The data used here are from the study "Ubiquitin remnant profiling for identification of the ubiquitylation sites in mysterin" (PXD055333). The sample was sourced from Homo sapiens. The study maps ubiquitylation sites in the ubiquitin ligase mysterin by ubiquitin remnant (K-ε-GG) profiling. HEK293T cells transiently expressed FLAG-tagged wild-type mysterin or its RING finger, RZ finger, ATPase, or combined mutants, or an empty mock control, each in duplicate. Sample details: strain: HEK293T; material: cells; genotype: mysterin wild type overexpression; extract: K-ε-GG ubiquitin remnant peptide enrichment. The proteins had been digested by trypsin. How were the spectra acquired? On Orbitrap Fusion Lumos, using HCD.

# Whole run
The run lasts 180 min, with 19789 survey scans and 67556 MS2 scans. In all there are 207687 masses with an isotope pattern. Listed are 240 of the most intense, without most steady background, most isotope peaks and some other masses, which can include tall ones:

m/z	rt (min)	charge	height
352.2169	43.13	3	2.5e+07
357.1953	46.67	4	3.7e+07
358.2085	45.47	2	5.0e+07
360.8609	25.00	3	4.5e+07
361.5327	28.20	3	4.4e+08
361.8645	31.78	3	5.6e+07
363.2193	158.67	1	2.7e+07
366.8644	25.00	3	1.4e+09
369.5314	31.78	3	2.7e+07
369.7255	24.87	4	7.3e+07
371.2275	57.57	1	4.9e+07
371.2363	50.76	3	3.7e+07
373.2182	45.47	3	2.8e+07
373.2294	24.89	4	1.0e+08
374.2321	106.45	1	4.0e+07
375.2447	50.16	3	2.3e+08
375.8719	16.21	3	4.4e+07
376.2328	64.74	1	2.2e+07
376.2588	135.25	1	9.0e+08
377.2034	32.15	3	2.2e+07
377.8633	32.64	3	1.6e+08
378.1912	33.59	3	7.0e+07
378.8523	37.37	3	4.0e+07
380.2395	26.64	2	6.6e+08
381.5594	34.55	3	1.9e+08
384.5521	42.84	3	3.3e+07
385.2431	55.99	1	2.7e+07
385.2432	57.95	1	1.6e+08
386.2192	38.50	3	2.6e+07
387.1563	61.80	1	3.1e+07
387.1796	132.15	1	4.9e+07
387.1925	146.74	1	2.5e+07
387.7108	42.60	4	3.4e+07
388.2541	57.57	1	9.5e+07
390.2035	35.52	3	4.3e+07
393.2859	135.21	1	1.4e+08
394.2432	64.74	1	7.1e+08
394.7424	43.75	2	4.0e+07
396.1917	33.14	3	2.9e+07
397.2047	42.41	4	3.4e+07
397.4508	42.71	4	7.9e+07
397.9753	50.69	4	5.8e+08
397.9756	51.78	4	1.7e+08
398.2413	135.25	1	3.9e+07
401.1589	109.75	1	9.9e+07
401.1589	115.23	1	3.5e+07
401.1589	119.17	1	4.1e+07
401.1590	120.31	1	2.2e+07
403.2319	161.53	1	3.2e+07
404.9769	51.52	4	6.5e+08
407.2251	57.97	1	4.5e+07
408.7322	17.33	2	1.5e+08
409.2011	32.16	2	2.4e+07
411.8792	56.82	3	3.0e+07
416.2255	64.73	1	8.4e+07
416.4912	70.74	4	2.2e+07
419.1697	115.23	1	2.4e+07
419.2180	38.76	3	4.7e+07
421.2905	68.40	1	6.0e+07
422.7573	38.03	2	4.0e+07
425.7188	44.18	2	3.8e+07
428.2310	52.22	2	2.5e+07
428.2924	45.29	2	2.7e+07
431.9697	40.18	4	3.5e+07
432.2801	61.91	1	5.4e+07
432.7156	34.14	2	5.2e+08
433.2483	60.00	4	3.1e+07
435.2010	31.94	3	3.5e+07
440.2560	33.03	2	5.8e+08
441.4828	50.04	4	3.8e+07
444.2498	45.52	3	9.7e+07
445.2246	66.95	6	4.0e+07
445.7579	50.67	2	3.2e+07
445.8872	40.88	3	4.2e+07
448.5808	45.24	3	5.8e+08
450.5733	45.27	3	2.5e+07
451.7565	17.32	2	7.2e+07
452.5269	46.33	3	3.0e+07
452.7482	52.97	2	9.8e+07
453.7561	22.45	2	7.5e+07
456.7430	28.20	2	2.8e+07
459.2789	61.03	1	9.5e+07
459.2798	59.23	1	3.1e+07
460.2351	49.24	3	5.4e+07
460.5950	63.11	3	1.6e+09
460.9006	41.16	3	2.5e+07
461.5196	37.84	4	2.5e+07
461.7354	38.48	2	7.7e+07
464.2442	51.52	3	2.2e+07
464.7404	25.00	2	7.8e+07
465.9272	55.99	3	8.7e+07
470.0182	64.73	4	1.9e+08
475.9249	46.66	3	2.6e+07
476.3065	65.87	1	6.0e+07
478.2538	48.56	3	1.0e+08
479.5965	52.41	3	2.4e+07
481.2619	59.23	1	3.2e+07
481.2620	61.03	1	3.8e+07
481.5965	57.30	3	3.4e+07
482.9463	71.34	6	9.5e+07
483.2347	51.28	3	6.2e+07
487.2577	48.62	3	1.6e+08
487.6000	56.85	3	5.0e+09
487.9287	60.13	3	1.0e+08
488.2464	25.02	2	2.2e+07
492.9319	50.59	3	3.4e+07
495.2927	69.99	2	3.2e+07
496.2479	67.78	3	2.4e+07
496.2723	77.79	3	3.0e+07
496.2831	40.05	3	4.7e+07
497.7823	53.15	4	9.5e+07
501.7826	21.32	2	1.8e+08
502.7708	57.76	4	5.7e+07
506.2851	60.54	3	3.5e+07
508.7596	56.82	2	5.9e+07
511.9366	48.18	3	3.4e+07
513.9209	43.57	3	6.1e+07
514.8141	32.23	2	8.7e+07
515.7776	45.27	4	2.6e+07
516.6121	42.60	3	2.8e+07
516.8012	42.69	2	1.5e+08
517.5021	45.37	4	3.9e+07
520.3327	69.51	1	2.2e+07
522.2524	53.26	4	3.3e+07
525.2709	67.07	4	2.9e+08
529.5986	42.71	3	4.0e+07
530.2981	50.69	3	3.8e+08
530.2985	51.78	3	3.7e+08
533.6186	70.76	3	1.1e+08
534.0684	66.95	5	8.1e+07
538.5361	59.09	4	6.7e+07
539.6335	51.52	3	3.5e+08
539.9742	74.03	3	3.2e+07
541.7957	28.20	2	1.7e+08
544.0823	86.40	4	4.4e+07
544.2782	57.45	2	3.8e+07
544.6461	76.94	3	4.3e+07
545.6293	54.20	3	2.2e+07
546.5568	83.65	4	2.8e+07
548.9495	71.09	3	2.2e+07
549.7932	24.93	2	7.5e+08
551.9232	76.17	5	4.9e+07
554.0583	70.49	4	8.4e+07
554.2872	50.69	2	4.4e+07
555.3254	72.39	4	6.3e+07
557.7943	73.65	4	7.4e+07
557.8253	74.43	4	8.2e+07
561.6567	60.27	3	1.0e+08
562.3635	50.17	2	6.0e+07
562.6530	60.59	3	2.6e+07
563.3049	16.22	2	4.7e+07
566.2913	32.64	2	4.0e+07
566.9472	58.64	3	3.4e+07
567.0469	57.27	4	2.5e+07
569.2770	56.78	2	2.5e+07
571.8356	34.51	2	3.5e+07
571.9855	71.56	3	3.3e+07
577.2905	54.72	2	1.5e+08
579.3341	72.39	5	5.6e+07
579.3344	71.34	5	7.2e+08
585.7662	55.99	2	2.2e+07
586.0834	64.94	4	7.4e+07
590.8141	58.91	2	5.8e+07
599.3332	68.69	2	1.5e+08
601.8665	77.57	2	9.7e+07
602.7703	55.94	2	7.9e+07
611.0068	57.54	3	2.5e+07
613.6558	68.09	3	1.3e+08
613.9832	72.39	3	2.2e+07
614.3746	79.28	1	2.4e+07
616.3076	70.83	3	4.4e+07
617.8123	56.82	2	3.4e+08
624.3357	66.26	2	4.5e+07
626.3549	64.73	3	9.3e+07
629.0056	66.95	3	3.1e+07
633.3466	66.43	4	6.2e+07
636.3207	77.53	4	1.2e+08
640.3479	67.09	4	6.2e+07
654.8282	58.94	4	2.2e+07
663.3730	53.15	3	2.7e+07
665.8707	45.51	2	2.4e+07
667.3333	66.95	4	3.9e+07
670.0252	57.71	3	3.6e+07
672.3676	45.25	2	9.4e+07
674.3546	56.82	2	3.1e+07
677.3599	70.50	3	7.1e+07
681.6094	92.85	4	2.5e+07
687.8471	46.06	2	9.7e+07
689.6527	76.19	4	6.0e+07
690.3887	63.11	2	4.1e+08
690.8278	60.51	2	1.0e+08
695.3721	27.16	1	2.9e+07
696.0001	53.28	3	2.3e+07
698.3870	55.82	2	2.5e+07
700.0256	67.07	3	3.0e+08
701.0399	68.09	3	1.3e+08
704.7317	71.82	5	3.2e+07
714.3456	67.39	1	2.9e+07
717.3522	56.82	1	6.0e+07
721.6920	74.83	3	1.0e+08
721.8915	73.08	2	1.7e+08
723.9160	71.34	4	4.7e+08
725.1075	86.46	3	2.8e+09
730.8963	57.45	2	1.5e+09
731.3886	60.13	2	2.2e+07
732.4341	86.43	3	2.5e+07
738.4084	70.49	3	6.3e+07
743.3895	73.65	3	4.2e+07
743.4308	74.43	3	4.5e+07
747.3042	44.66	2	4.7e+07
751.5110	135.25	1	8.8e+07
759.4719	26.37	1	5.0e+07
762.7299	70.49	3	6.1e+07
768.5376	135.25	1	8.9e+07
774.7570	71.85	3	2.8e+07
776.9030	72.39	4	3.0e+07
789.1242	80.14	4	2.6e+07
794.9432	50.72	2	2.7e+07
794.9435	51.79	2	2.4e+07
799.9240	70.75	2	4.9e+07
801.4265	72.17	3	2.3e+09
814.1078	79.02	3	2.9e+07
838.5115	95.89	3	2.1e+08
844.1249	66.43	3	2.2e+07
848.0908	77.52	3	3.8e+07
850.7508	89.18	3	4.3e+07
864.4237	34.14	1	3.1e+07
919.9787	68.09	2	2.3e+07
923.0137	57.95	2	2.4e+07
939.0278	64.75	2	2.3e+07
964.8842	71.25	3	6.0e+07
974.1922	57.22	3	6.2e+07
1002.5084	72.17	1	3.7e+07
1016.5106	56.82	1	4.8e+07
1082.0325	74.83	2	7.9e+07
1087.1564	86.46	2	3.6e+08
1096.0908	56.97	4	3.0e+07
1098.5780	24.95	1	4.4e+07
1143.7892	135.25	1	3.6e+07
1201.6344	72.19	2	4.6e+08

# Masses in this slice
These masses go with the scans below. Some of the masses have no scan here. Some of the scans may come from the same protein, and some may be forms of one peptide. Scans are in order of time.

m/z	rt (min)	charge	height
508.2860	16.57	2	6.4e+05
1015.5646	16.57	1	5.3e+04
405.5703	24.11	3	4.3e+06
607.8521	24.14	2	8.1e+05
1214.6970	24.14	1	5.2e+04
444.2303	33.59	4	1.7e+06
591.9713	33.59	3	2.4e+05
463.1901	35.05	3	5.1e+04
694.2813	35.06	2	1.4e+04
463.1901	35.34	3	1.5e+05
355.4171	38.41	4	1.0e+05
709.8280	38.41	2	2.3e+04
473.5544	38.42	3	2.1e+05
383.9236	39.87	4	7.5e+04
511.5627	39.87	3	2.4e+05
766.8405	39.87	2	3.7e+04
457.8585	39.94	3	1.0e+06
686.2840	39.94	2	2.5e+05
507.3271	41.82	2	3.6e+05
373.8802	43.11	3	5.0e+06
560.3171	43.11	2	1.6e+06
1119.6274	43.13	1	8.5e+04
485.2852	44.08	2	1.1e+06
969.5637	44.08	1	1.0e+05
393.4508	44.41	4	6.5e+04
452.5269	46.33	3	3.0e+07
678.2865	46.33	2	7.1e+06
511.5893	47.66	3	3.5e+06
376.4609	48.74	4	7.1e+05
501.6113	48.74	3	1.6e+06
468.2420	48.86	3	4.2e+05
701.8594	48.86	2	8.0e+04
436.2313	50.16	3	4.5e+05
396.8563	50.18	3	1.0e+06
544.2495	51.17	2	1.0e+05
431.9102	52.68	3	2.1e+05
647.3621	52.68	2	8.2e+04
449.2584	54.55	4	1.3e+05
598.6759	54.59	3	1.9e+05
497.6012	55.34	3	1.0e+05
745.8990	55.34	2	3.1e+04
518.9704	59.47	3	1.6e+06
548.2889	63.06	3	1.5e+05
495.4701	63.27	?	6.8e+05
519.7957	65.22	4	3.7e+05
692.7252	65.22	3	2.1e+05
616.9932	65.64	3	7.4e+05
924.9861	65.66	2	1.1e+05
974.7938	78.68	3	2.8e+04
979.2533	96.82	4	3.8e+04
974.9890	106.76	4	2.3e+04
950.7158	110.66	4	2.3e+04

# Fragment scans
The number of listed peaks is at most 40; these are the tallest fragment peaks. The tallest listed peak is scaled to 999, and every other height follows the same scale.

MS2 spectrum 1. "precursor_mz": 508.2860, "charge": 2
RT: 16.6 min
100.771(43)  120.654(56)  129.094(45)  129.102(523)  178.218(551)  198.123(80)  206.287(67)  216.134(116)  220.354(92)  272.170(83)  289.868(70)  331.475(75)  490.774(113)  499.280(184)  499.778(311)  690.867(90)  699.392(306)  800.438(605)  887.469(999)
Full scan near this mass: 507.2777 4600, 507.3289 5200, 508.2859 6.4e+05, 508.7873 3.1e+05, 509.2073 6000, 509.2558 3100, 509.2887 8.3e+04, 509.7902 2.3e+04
Match: KSTGGK[GG]APR (confidence 99%)
Explained peaks: y8 887.469, y7 800.438, precursor-NH3²⁺ 499.778, y6 699.392, precursor-H2O²⁺ 499.280, b2 216.134, y2 272.170, b2-H2O 198.123

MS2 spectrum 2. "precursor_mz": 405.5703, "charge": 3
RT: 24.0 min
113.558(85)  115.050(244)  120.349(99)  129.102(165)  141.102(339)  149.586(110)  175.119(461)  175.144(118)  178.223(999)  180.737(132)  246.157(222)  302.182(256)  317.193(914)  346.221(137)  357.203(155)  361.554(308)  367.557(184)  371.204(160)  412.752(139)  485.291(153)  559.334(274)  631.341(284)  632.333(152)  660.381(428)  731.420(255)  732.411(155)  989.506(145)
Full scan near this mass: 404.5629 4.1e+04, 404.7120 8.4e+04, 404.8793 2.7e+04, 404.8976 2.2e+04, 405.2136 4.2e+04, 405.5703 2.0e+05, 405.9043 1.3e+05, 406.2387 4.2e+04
Match: K[GG]QLATK[GG]AAR (confidence 85%); alternatively another sequence or form (confidence 15%)
Explained peaks: y3 317.193, y1 175.119, y5 660.381, y4 559.334, y6 731.420, y2 246.157, b2 371.204, y6-H2O²⁺ 357.203

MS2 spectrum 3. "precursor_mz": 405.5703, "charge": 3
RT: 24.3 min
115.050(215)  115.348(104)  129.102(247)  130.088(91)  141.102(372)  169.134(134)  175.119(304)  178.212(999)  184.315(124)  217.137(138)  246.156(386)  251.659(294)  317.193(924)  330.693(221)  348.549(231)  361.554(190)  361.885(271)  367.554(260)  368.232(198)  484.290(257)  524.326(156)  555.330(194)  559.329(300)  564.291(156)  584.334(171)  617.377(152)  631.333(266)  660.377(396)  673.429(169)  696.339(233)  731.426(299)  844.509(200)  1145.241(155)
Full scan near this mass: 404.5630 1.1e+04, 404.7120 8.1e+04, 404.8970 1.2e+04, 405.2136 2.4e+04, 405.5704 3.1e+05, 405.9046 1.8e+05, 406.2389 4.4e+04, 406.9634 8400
The same precursor as scan 2 and at about the same time. Shared peaks include that scan's y1, y2, y3, y4, y5 and y6.
Match: K[GG]QLATK[GG]AAR (confidence 80%); alternatively another sequence or form (confidence 20%)
Explained peaks: y3 317.193, y5 660.377, y2 246.156, y1 175.119, y4 559.329, y6 731.426, b3 484.290, y5²⁺ 330.693, y7 844.509, b4 555.330

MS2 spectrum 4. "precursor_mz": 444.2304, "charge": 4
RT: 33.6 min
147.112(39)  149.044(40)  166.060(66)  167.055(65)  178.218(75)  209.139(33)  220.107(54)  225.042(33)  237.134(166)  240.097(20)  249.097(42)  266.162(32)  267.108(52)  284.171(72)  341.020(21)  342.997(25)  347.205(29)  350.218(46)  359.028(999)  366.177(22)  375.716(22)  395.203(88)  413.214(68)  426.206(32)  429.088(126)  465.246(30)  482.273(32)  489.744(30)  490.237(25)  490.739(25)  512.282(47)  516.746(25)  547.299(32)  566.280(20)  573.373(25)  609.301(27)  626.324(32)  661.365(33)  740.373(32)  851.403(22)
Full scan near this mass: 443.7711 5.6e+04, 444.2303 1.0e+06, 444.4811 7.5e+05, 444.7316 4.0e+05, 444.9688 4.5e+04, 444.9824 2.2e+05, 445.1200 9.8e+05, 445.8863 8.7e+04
Match: VHLDK[GG]AQQNNVEHK (confidence 99%)
Explained peaks: b2 237.134, y3-H2O 395.203, y2 284.171, y3 413.214, y4 512.282, b3 350.218, y1 147.112, a2 209.139, y5 626.324, y7-NH3²⁺ 426.206, y6 740.373, y2-H2O 266.162, b4 465.246, y8-H2O²⁺ 489.744, y5-NH3 609.301, y8-NH3²⁺ 13C 490.739, y8-NH3²⁺ 490.237, y7-NH3 851.403, internal HLD 366.177, b9-NH3²⁺ 566.280

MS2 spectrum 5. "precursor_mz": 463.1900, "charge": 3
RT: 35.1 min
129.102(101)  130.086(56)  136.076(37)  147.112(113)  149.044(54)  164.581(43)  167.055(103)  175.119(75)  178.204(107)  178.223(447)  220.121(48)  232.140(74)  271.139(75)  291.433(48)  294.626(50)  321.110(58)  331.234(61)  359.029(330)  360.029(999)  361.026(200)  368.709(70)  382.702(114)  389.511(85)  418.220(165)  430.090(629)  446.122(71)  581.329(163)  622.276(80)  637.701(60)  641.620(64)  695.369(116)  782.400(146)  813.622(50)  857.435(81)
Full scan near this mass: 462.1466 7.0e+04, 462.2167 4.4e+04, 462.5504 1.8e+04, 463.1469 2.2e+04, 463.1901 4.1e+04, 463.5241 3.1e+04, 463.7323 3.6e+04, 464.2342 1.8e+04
Match: ESM[Oxidation]K[GG]C[Carbamidomethyl]GM[Oxidation]WGR (confidence 90%)
Explained peaks: y3 418.220, y5 622.276, y1 175.119, y2 232.140, b4-H2O²⁺ 294.626

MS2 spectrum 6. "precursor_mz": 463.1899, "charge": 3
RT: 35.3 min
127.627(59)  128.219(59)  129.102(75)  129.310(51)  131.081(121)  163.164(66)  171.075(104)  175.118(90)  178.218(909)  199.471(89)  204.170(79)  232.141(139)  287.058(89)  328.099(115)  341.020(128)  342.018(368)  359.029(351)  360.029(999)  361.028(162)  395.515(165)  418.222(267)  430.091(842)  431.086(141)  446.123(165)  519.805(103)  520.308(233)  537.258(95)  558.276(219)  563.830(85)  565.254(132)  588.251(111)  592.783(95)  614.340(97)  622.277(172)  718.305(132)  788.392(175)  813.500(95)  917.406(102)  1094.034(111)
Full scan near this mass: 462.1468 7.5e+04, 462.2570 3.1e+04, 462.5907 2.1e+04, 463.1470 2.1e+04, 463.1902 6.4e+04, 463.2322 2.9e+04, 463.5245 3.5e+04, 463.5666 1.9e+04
The same precursor as scan 5 and at about the same time. Shared peaks include that scan's y1, y2, y3 and y5.
Match: ESM[Oxidation]K[GG]C[Carbamidomethyl]GM[Oxidation]WGR (confidence 90%)
Explained peaks: y3 418.222, y5-CH4SO 558.276, y5 622.277, y2 232.141, y4 565.254, y6-CH4SO 718.305, b4-H2O 588.251, y1 175.118

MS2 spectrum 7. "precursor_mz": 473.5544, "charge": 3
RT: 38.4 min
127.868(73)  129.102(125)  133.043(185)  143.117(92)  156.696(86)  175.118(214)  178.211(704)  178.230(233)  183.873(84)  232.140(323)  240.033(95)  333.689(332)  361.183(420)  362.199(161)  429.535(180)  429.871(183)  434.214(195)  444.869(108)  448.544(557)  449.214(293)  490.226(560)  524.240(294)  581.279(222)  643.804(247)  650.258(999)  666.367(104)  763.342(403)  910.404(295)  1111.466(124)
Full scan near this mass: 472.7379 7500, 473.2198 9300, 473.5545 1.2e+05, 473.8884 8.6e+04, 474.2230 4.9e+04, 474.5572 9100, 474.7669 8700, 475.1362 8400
Match: EK[GG]HFLC[Carbamidomethyl]EEGR (confidence 99%)
Explained peaks: y5 650.258, y4 490.226, y3 361.183, y6 763.342, y2 232.140, y7 910.404, y8²⁺ 524.240, y1 175.118, immonium C(cam) 133.043

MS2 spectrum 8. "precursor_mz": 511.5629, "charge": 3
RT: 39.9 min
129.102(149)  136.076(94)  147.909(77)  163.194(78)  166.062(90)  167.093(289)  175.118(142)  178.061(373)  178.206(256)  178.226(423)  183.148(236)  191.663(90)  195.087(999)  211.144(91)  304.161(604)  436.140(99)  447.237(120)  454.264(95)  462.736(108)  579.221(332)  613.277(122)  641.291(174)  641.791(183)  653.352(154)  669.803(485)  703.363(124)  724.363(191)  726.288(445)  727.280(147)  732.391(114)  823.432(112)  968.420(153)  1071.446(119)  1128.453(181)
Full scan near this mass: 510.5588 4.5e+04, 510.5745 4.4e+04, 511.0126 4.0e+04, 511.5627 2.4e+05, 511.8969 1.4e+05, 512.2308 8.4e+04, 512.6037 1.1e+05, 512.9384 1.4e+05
Match: GHPLC[Carbamidomethyl]K[GG]FC[Carbamidomethyl]DER (confidence 99%)
Explained peaks: b2 195.087, y2 304.161, y9²⁺ 669.803, y5 726.288, y4 579.221, a2 167.093, internal PL-CO 183.148, y7 1128.453, y6 968.420, y1 175.118, internal PL 211.144

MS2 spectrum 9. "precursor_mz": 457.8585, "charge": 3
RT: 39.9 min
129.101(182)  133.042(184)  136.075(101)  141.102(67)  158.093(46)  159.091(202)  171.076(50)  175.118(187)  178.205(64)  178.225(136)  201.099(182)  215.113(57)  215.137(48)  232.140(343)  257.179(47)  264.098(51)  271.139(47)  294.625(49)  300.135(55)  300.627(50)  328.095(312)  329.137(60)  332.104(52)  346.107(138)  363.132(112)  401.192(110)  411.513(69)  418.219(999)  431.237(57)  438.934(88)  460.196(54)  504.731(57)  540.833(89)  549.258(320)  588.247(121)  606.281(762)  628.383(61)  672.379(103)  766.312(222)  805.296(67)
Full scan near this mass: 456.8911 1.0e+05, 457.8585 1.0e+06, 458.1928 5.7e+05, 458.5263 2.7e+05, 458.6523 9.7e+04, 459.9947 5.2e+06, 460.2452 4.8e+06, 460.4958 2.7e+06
Relative to scan 6, the neutral mass is about 15.99 Da lighter. Shared peaks include that scan's y1, y2 and y3. Shifted by that mass: scan 6's y4 to 549.258, y5 to 606.281.
Match: ESM[Oxidation]K[GG]C[Carbamidomethyl]GMWGR (confidence 99%)
Explained peaks: y3 418.219, y5 606.281, y2 232.140, y4 549.258, y6 766.312, immonium W 159.091, y1 175.118, immonium C(cam) 133.042, y3-NH3²⁺ 201.099, b3-H2O 346.107, b4-H2O 588.247, y3-NH3 401.192, b6-H2O 805.296, y2-NH3 215.113, y7²⁺ 504.731, internal K[GG]C[Carbamidomethyl]G 460.196, b4-H2O²⁺ 294.625, y1-NH3 158.093

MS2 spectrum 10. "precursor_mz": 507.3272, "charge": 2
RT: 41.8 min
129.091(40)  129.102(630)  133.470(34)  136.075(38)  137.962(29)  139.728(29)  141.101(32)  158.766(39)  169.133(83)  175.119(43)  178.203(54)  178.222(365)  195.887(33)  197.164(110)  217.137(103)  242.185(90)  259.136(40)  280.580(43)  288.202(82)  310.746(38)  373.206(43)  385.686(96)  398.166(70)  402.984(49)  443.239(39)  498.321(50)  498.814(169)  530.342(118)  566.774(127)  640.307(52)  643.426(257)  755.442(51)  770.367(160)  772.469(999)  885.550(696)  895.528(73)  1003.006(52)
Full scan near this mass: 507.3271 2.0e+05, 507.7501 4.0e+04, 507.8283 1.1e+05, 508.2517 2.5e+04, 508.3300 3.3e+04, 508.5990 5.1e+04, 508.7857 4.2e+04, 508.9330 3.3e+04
Match: KLEIKNLR (confidence 95%)
Explained peaks: y6 772.469, y7 885.550, y5 643.426, precursor-NH3²⁺ 498.814, y4 530.342, b2 242.185, y2 288.202, y6-NH3 755.442, precursor-H2O²⁺ 498.321, y1 175.119

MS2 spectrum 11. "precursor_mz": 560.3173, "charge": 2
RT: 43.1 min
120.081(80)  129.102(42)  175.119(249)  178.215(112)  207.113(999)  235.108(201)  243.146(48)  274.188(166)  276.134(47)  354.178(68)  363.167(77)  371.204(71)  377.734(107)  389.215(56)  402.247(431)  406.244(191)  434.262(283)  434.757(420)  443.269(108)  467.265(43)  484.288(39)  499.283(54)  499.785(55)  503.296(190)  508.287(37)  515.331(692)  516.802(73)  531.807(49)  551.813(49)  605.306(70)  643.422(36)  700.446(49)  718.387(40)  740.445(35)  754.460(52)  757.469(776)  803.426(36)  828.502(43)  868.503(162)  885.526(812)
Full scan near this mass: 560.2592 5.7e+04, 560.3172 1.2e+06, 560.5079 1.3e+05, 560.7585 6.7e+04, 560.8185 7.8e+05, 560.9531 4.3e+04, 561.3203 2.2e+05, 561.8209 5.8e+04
Match: SFQK[GG]IQVR (confidence 99%)
Explained peaks: a2 207.113, y6 885.526, y5 757.469, y4 515.331, y3 402.247, y6-NH3²⁺ 434.757, y1 175.119, b2 235.108, y2 274.188, y6-NH3 868.503, y6²⁺ 443.269, immonium F 120.081, b3 363.167, y7²⁺ 516.802, internal QK[GG] 371.204, b4 605.306, internal FQ 276.134, b5 718.387, internal QK[GG]I 484.288, y7-NH3²⁺ 508.287, y5-NH3 740.445

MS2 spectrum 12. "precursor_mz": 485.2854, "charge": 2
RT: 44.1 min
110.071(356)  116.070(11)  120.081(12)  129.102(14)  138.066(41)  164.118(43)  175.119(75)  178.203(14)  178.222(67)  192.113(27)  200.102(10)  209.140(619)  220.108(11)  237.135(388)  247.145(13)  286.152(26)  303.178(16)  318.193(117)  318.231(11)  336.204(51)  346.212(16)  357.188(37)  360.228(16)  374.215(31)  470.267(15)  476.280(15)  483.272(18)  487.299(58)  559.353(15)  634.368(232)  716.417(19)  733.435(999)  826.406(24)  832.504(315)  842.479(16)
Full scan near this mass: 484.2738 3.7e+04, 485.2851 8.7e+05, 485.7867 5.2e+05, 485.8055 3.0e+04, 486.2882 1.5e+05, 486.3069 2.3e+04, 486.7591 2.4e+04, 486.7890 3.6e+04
Match: HVVFIAQR (confidence 99%)
Explained peaks: y6 733.435, a2 209.140, b2 237.135, immonium H 110.071, y7 832.504, y5 634.368, b3-H2O 318.193, y1 175.119, y4 487.299, b3 336.204, y3-NH3 357.188, y3 374.215, y2-NH3 286.152, b4 483.272, internal VVF 346.212, y2 303.178, internal VFI 360.228, precursor-H2O²⁺ 476.280, internal VF 247.145, immonium F 120.081, internal AQ 200.102

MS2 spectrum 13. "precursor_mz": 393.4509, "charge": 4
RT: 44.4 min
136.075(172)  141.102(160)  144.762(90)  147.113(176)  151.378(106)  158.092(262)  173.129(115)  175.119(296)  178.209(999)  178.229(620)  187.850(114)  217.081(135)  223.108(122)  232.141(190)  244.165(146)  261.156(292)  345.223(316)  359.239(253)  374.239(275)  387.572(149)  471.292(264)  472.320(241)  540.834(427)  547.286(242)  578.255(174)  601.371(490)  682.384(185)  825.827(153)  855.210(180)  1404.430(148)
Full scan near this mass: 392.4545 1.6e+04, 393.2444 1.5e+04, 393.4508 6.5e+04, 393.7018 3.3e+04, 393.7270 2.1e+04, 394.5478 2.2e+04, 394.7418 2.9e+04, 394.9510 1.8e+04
Match: ESLHEVSK[GG]SDLGR (confidence 85%); alternatively another sequence or form (confidence 15%)
Explained peaks: y3 345.223, y1 175.119, y1-NH3 158.092, y5 547.286, y2 232.141, b5-H2O 578.255, b2 217.081

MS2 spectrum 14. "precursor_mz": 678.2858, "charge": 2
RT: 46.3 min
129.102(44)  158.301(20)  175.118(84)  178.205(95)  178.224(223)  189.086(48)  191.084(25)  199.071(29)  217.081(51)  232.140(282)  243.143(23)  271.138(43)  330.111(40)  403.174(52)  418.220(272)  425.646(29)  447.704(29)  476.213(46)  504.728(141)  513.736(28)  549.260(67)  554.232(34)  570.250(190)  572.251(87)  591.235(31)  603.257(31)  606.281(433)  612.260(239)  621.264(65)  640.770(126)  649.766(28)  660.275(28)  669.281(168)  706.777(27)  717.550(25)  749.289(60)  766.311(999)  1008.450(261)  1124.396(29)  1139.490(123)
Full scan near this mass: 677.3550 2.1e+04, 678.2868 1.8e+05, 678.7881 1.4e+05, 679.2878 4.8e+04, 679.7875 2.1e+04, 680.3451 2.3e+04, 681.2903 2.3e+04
Relative to scan 9, this peptide measures about 16.00 Da lighter. Shared peaks include that scan's y1, y2, y3, y4, y5, y6 and y7²⁺.
Match: ESMK[GG]C[Carbamidomethyl]GMWGR (confidence 99%)
Explained peaks: y6 766.311, y5 606.281, y2 232.140, y3 418.220, y7 1008.450, y8²⁺ 570.250, precursor-H2O²⁺ 669.281, y7²⁺ 504.728, y8 1139.490, b4-H2O 572.251, y1 175.118, y4 549.260, y6-NH3 749.289, internal K[GG]C[Carbamidomethyl] 403.174, b2 217.081, a2 189.086, b3-H2O 330.111, b9²⁺ 591.235, b2-H2O 199.071

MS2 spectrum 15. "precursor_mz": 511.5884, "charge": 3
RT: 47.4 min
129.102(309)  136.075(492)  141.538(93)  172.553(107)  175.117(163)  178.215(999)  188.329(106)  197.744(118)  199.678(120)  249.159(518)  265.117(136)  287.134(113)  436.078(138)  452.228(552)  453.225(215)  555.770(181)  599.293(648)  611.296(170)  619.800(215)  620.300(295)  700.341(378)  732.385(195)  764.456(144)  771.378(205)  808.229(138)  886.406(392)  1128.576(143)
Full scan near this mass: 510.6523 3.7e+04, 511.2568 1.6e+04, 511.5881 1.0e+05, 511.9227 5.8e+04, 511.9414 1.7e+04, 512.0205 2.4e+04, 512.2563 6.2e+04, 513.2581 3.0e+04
Match: IYQK[GG]DATFYNR (confidence 99%)
Explained peaks: y4 599.293, y3 452.228, a2 249.159, immonium Y 136.075, y7 886.406, y5 700.341, y9-H2O²⁺ 13C 620.300, y9-H2O²⁺ 619.800, y6 771.378, y8-H2O²⁺ 555.770, y1 175.117

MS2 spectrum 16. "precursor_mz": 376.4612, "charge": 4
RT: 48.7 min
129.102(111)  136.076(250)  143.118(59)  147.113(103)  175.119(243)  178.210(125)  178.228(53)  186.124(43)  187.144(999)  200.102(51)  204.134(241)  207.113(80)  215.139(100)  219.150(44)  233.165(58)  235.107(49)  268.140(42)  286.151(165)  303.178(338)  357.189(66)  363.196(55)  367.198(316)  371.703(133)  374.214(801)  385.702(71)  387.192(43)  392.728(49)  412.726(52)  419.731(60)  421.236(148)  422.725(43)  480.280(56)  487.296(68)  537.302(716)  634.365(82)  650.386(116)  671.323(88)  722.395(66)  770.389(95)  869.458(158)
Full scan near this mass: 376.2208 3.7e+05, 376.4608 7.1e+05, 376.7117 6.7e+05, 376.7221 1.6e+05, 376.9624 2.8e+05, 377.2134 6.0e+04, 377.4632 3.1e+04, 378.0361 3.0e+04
Relative to scan 12, the neutral mass is about 533.26 Da heavier. The peaks in common include scan 12's y1, y2, y3, y4 and y5. Shifted by that mass: that scan's b2 to 770.389 (b6 here), b3 to 869.458 (b7 here).
Match: FSGK[GG]HVVFIAQR (confidence 99%)
Explained peaks: y3 374.214, y2 303.178, y1 175.119, y2-NH3 286.151, b7 869.458, b6 770.389, b5 671.323, y5 634.365, a2 207.113, b6²⁺ 385.702, y4 487.296, y3-NH3 357.189, b2 235.107

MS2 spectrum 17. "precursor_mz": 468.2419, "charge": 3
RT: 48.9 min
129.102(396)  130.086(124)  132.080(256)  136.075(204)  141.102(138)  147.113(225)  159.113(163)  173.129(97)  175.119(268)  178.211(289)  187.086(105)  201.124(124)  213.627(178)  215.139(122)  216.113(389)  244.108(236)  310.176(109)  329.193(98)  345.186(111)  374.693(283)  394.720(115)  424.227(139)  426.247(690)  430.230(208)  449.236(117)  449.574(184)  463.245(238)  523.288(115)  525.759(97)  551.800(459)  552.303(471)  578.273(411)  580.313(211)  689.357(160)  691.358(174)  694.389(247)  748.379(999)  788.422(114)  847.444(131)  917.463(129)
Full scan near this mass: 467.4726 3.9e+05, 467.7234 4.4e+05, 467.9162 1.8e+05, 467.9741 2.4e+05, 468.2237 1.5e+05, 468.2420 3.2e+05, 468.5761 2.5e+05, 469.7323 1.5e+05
Match: GWK[GG]EVHELYK (confidence 99%)
Explained peaks: y4 552.303, y1-H2O 129.102, a2 216.113, b2 244.108, y1 147.113, y8²⁺ 580.313, immonium Y 136.075, y9³⁺ 13C 449.574, y5 689.357, y7 917.463, y1-NH3 130.086, y9³⁺ 449.236, y6²⁺ 394.720, y6 788.422, y5²⁺ 345.186, y2 310.176

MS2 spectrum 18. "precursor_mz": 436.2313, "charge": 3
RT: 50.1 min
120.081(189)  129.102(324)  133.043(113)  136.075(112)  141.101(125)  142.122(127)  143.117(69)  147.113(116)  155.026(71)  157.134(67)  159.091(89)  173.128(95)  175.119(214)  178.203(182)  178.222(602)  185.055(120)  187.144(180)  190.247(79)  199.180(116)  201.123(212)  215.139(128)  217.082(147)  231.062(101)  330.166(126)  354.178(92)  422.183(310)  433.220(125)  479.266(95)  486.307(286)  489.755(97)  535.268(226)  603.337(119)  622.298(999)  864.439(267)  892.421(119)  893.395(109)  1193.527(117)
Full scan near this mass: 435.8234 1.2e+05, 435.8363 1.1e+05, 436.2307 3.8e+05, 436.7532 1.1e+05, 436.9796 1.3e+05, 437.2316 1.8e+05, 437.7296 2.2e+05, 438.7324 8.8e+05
Match: LTDLK[GG]SLC[Carbamidomethyl]SR (confidence 99%)
Explained peaks: y5 622.298, y3 422.183, y6 864.439, y4 535.268, y1 175.119, a2 187.144, b2 215.139, b3 330.166, immonium C(cam) 133.043

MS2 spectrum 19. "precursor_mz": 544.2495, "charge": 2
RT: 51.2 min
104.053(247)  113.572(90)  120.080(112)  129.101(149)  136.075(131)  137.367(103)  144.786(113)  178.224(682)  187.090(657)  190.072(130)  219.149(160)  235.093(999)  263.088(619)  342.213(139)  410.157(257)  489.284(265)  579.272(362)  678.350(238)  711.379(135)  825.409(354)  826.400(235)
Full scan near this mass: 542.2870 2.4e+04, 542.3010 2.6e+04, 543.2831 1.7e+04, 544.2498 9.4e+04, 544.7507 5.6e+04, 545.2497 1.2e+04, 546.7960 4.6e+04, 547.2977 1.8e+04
Match: MMFVK[GG]SSGS (confidence 90%)
Explained peaks: a2 235.093, b2 263.088, y5 579.272, y7 825.409, internal FVK[GG] 489.284, b3 410.157, immonium M 104.053, y6 678.350, internal VK[GG] 342.213, immonium F 120.080

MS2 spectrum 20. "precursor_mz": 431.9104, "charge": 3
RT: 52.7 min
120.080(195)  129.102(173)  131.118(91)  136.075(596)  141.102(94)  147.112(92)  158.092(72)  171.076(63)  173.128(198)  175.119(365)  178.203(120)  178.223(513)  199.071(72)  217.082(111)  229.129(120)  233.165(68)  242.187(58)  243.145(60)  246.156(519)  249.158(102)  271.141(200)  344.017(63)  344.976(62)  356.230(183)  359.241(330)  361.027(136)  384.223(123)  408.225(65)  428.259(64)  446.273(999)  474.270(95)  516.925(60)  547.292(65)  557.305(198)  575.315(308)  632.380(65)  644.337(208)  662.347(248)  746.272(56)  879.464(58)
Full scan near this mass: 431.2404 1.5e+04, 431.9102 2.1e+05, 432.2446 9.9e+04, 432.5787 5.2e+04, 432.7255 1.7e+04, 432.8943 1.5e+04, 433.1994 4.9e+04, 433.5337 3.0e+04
Match: IK[GG]LYSESLAR (confidence 99%)
Explained peaks: y4 446.273, immonium Y 136.075, y2 246.156, y1 175.119, y3 359.241, y5 575.315, y6 662.347, y6-H2O 644.337, y5-H2O 557.305, b2 356.230, y2-NH3 229.129, internal SE 217.082, y1-NH3 158.092, internal SE-H2O 199.071, b4 632.380, y4-H2O 428.259

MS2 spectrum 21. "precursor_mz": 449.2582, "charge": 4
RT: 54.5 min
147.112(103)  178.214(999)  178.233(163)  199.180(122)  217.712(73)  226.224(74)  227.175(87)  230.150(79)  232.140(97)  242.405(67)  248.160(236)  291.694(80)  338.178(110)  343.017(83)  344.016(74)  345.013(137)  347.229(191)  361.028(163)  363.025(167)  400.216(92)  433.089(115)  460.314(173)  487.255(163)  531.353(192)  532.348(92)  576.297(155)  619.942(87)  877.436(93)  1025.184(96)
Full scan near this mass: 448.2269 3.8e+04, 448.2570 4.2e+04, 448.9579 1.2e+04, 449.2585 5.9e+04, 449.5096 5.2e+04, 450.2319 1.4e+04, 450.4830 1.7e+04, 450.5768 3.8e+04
Match: LSHLK[GG]PSSEGLAIVTK (confidence 90%)
Explained peaks: y2 248.160, y5 531.353, y3 347.229, y4 460.314, b3 338.178, y1 147.112, y2-H2O 230.150

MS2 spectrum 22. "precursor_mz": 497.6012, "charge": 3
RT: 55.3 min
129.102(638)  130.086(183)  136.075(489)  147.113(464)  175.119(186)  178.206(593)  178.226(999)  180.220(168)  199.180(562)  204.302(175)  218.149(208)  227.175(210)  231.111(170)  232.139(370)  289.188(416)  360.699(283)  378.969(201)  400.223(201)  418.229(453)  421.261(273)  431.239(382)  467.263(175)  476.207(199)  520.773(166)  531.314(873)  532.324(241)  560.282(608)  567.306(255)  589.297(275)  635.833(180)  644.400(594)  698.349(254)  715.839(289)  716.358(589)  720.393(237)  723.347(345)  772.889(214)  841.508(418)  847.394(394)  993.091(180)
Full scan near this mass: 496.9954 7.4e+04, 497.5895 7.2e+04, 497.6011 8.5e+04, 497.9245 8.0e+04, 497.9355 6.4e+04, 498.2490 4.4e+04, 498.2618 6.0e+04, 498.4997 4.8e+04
Match: LK[GG]DGSTMLIEAAK (confidence 99%)
Explained peaks: y5 531.314, y1-H2O 129.102, y6 644.400, b6 716.358, y1 147.113, y4 418.229, y3 289.188, b7 847.394, b6-H2O 698.349, y2 218.149, y4-H2O 400.223, y1-NH3 130.086

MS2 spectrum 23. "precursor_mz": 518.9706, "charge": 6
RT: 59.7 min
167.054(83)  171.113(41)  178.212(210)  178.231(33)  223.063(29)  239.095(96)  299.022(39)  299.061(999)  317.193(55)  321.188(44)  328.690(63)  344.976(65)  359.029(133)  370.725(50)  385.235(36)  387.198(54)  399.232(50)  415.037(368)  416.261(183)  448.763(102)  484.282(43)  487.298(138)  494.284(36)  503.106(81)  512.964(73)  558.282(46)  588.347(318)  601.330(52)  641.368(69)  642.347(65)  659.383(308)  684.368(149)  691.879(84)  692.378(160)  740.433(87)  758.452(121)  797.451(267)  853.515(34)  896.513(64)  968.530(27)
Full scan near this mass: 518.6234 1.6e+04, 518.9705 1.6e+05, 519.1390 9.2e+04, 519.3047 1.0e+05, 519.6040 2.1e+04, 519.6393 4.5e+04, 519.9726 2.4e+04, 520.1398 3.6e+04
Match: not identified

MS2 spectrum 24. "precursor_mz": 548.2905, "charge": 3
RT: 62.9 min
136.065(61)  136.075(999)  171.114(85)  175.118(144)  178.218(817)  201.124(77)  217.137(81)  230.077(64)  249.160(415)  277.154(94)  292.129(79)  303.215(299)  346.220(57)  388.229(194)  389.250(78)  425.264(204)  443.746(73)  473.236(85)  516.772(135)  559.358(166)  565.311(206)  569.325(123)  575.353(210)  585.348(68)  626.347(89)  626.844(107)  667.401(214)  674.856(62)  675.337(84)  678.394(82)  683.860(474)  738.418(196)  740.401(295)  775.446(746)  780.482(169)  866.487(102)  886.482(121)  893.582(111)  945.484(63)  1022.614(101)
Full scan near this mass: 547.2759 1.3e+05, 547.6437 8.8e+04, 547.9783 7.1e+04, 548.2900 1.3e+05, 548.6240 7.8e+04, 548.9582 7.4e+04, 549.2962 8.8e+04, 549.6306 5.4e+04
Match: YLDNDELLK[GG]HLR (confidence 99%)
Explained peaks: immonium Y 136.075, y10²⁺ 683.860, a2 249.160, y11²⁺ 740.401, y4 667.401, y3 425.264, y5 780.482, y1 175.118, y8²⁺ 569.325, y9²⁺ 13C 626.844, y7 1022.614, b2 277.154, y9²⁺ 626.347, internal DN 230.077, y10-H2O²⁺ 674.856

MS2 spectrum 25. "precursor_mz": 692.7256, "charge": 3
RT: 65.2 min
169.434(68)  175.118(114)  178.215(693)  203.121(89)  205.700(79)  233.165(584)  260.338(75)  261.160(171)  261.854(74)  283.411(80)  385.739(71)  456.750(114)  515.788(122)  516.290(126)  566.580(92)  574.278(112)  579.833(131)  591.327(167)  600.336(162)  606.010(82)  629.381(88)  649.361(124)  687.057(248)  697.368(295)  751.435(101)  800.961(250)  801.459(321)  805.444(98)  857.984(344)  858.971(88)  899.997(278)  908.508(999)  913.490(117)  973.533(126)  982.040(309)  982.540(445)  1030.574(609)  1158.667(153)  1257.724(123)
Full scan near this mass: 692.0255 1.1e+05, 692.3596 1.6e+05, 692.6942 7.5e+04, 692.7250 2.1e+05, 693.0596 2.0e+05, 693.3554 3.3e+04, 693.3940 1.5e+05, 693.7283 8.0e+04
Match: IFTNTK[GG]VKPQFQEILR (confidence 99%)
Explained peaks: y14²⁺ 908.508, y8 1030.574, a2 233.165, y15²⁺ 13C 982.540, y13²⁺ 857.984, y12²⁺ 13C 801.459, y15²⁺ 982.040, y14-NH3²⁺ 899.997, y12²⁺ 800.961, precursor-NH3³⁺ 687.057, b2 261.160, y9 1158.667, y9²⁺ 579.833, y8²⁺ 13C 516.290, y15-NH3²⁺ 973.533, y10 1257.724, y8²⁺ 515.788, y1 175.118, y6 805.444, y10²⁺ 629.381, y14³⁺ 606.010

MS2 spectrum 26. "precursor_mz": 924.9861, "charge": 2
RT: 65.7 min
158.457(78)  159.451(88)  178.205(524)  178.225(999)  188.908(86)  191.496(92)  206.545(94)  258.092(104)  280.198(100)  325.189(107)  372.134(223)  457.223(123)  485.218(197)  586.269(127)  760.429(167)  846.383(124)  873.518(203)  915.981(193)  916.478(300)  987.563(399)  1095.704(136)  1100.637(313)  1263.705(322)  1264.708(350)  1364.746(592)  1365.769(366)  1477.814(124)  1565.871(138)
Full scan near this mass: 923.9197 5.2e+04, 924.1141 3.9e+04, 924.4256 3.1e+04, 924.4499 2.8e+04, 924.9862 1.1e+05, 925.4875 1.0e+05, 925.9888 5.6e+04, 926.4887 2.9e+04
Match: C[Carbamidomethyl]PNLTYLNLSGNK[GG]IK (confidence 95%)
Explained peaks: y11 1364.746, y8 987.563, y10 13C 1264.708, y10 1263.705, y9 1100.637, precursor-NH3²⁺ 916.478, b3 372.134, y7 873.518, b4 485.218, precursor-H2O²⁺ 915.981, y6 760.429, b5 586.269, y12 1477.814, a4 457.223, internal PNL 325.189, b2 258.092

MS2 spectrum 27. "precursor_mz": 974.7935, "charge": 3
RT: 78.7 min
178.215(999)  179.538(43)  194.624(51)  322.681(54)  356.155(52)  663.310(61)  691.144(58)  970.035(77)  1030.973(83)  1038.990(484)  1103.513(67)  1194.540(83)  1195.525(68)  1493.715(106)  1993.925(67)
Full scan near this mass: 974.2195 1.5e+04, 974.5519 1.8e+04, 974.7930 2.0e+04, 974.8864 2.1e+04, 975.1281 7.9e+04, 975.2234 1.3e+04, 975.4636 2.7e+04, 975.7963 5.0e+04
Match: MTANSVLEPGNSEVSLVC[Carbamidomethyl]EK[GG]LC[Carbamidomethyl]NEK (confidence 55%); alternatively another sequence or form (confidence 45%)
Explained peaks: y17²⁺ 1038.990, y11 1493.715, y8 1194.540, y18²⁺ 1103.513, y5 663.310, internal PGNS 356.155

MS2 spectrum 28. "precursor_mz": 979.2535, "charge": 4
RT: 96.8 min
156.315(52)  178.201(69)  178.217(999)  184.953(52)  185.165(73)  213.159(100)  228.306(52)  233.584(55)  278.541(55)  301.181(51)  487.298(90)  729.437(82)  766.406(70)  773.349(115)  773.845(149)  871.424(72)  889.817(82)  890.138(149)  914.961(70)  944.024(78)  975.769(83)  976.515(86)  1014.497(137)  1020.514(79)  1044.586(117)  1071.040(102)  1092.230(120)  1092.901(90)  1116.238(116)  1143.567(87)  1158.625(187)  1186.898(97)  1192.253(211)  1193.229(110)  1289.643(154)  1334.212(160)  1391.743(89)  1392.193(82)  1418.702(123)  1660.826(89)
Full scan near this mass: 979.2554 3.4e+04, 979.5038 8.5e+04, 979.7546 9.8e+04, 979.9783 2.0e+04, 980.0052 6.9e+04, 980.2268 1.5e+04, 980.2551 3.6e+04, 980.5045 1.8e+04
Match: IVKPN[Deamidated]GEKPDEFESGISQALLELEMNSDLK[GG]AQLR (confidence 90%)
Explained peaks: y9 1158.625, y10 1289.643, b19²⁺ 1014.497, y11 1418.702, y8 1044.586, b20²⁺ 1071.040, b2 213.159, y4 487.298, y13 1660.826, y5 729.437, a2 185.165, b16²⁺ 871.424, b17²⁺ 914.961, y12²⁺ 766.406

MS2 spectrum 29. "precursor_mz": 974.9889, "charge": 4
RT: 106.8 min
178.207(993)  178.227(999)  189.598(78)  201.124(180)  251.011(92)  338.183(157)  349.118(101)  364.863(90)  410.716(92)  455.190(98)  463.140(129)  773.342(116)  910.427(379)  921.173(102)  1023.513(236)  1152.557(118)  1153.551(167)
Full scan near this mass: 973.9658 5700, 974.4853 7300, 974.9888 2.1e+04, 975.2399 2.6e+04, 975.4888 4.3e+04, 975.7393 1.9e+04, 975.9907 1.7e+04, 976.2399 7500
Match: no confident match

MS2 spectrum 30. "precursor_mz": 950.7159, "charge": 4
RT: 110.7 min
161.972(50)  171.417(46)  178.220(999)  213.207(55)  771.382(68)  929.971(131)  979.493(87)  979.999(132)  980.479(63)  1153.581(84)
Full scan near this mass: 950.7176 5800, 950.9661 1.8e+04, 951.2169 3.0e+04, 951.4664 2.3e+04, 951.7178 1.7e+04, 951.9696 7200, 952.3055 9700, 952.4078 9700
Match: FQSSAVM[Oxidation]ALQEASEAYLVGLFEDTNLC[Carbamidomethyl]AIHAK[GG]R (confidence 60%); alternatively another sequence or form (confidence 40%)
Explained peaks: y16²⁺ 13C 979.999, y15²⁺ 929.971, y16²⁺ 979.493, y12²⁺ 771.382

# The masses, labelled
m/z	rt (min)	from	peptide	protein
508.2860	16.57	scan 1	KSTGGK[GG]APR	H3C15 (or a close relative)
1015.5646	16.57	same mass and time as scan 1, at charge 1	KSTGGK[GG]APR	H3C15 (or a close relative)
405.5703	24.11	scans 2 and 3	K[GG]QLATK[GG]AAR	H3C15 (or a close relative)
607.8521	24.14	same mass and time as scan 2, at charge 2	K[GG]QLATK[GG]AAR	H3C15 (or a close relative)
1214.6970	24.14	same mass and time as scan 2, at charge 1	K[GG]QLATK[GG]AAR	H3C15 (or a close relative)
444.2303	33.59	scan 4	VHLDK[GG]AQQNNVEHK	RPS7
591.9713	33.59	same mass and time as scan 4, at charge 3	VHLDK[GG]AQQNNVEHK	RPS7
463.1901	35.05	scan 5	ESM[Oxidation]K[GG]C[Carbamidomethyl]GM[Oxidation]WGR	RO60
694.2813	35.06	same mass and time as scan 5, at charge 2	ESM[Oxidation]K[GG]C[Carbamidomethyl]GM[Oxidation]WGR	RO60
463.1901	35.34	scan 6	ESM[Oxidation]K[GG]C[Carbamidomethyl]GM[Oxidation]WGR	RO60
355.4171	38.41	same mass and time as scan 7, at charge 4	EK[GG]HFLC[Carbamidomethyl]EEGR	ZNF598
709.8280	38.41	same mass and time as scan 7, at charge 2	EK[GG]HFLC[Carbamidomethyl]EEGR	ZNF598
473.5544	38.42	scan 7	EK[GG]HFLC[Carbamidomethyl]EEGR	ZNF598
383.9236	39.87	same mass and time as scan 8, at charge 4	GHPLC[Carbamidomethyl]K[GG]FC[Carbamidomethyl]DER	ZNF598
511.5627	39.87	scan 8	GHPLC[Carbamidomethyl]K[GG]FC[Carbamidomethyl]DER	ZNF598
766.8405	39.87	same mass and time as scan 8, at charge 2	GHPLC[Carbamidomethyl]K[GG]FC[Carbamidomethyl]DER	ZNF598
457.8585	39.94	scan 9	ESM[Oxidation]K[GG]C[Carbamidomethyl]GMWGR	RO60
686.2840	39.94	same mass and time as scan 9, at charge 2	ESM[Oxidation]K[GG]C[Carbamidomethyl]GMWGR	RO60
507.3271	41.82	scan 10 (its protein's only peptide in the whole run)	KLEIKNLR	CCDC146 (rests on one peptide)
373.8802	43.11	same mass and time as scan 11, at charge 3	SFQK[GG]IQVR	RPS7
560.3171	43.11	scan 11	SFQK[GG]IQVR	RPS7
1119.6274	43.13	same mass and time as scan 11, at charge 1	SFQK[GG]IQVR	RPS7
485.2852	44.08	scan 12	HVVFIAQR	RPS7
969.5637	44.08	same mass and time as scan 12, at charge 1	HVVFIAQR	RPS7
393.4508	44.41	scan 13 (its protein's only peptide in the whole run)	ESLHEVSK[GG]SDLGR	TIMM44 (rests on one peptide)
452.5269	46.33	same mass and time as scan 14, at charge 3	ESMK[GG]C[Carbamidomethyl]GMWGR	RO60
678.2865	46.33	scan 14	ESMK[GG]C[Carbamidomethyl]GMWGR	RO60
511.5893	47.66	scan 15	IYQK[GG]DATFYNR	KRI1
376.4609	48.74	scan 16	FSGK[GG]HVVFIAQR	RPS7
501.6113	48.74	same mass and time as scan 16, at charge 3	FSGK[GG]HVVFIAQR	RPS7
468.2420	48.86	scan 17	GWK[GG]EVHELYK	RO60
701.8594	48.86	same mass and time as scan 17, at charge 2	GWK[GG]EVHELYK	RO60
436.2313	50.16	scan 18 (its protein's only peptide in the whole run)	LTDLK[GG]SLC[Carbamidomethyl]SR	RIOX2 (rests on one peptide)
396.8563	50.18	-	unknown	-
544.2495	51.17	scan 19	MMFVK[GG]SSGS	SMAP
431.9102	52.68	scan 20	IK[GG]LYSESLAR	GDI1 (or a close relative)
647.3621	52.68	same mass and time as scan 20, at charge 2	IK[GG]LYSESLAR	GDI1 (or a close relative)
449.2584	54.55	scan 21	LSHLK[GG]PSSEGLAIVTK	RO60
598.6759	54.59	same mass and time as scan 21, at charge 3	LSHLK[GG]PSSEGLAIVTK	RO60
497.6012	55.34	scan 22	LK[GG]DGSTMLIEAAK	ANKHD1 (or a close relative)
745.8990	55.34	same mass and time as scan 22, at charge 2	LK[GG]DGSTMLIEAAK	ANKHD1 (or a close relative)
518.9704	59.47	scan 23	unknown	-
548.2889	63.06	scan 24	YLDNDELLK[GG]HLR	ZNF598
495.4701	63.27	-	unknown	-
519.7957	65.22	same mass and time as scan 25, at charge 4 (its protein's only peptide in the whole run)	IFTNTK[GG]VKPQFQEILR	RELCH (rests on one peptide)
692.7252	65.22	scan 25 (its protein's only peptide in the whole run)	IFTNTK[GG]VKPQFQEILR	RELCH (rests on one peptide)
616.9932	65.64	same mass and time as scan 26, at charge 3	C[Carbamidomethyl]PNLTYLNLSGNK[GG]IK	ANP32E
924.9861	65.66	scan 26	C[Carbamidomethyl]PNLTYLNLSGNK[GG]IK	ANP32E
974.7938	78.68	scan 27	MTANSVLEPGNSEVSLVC[Carbamidomethyl]EK[GG]LC[Carbamidomethyl]NEK (uncertain)	RO60, if the peptide is right
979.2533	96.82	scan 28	IVKPN[Deamidated]GEKPDEFESGISQALLELEMNSDLK[GG]AQLR	RPS7
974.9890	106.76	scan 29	unknown	-
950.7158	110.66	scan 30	FQSSAVM[Oxidation]ALQEASEAYLVGLFEDTNLC[Carbamidomethyl]AIHAK[GG]R (uncertain)	H3C15, if the peptide is right

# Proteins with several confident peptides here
- Scans 1 and 2: 2 peptides of Histone H3.2 (H3C15, Q71DI3). These scans cover residues 10-27 of its 136 residues. Each could also come from a close relative. Scans 3 and 30 may belong here too.
- Scans 4, 11, 12, 16 and 28: 5 peptides of Small ribosomal subunit protein eS7 (RPS7, P62081). These scans cover residues 8-41, 71-78, 87-98 and 156-169 of its 194 residues.
- Scans 5, 6, 9, 14, 17 and 21: 3 peptides of RNA-binding protein RO60 (RO60, P10155). These scans cover residues 137-146, 185-200 and 205-214 of its 538 residues. Scan 27 may belong here too.
- Scans 7, 8 and 24: 3 peptides of E3 ubiquitin-protein ligase ZNF598 (ZNF598, Q86UK7). These scans cover residues 185-207 and 237-246 of its 904 residues.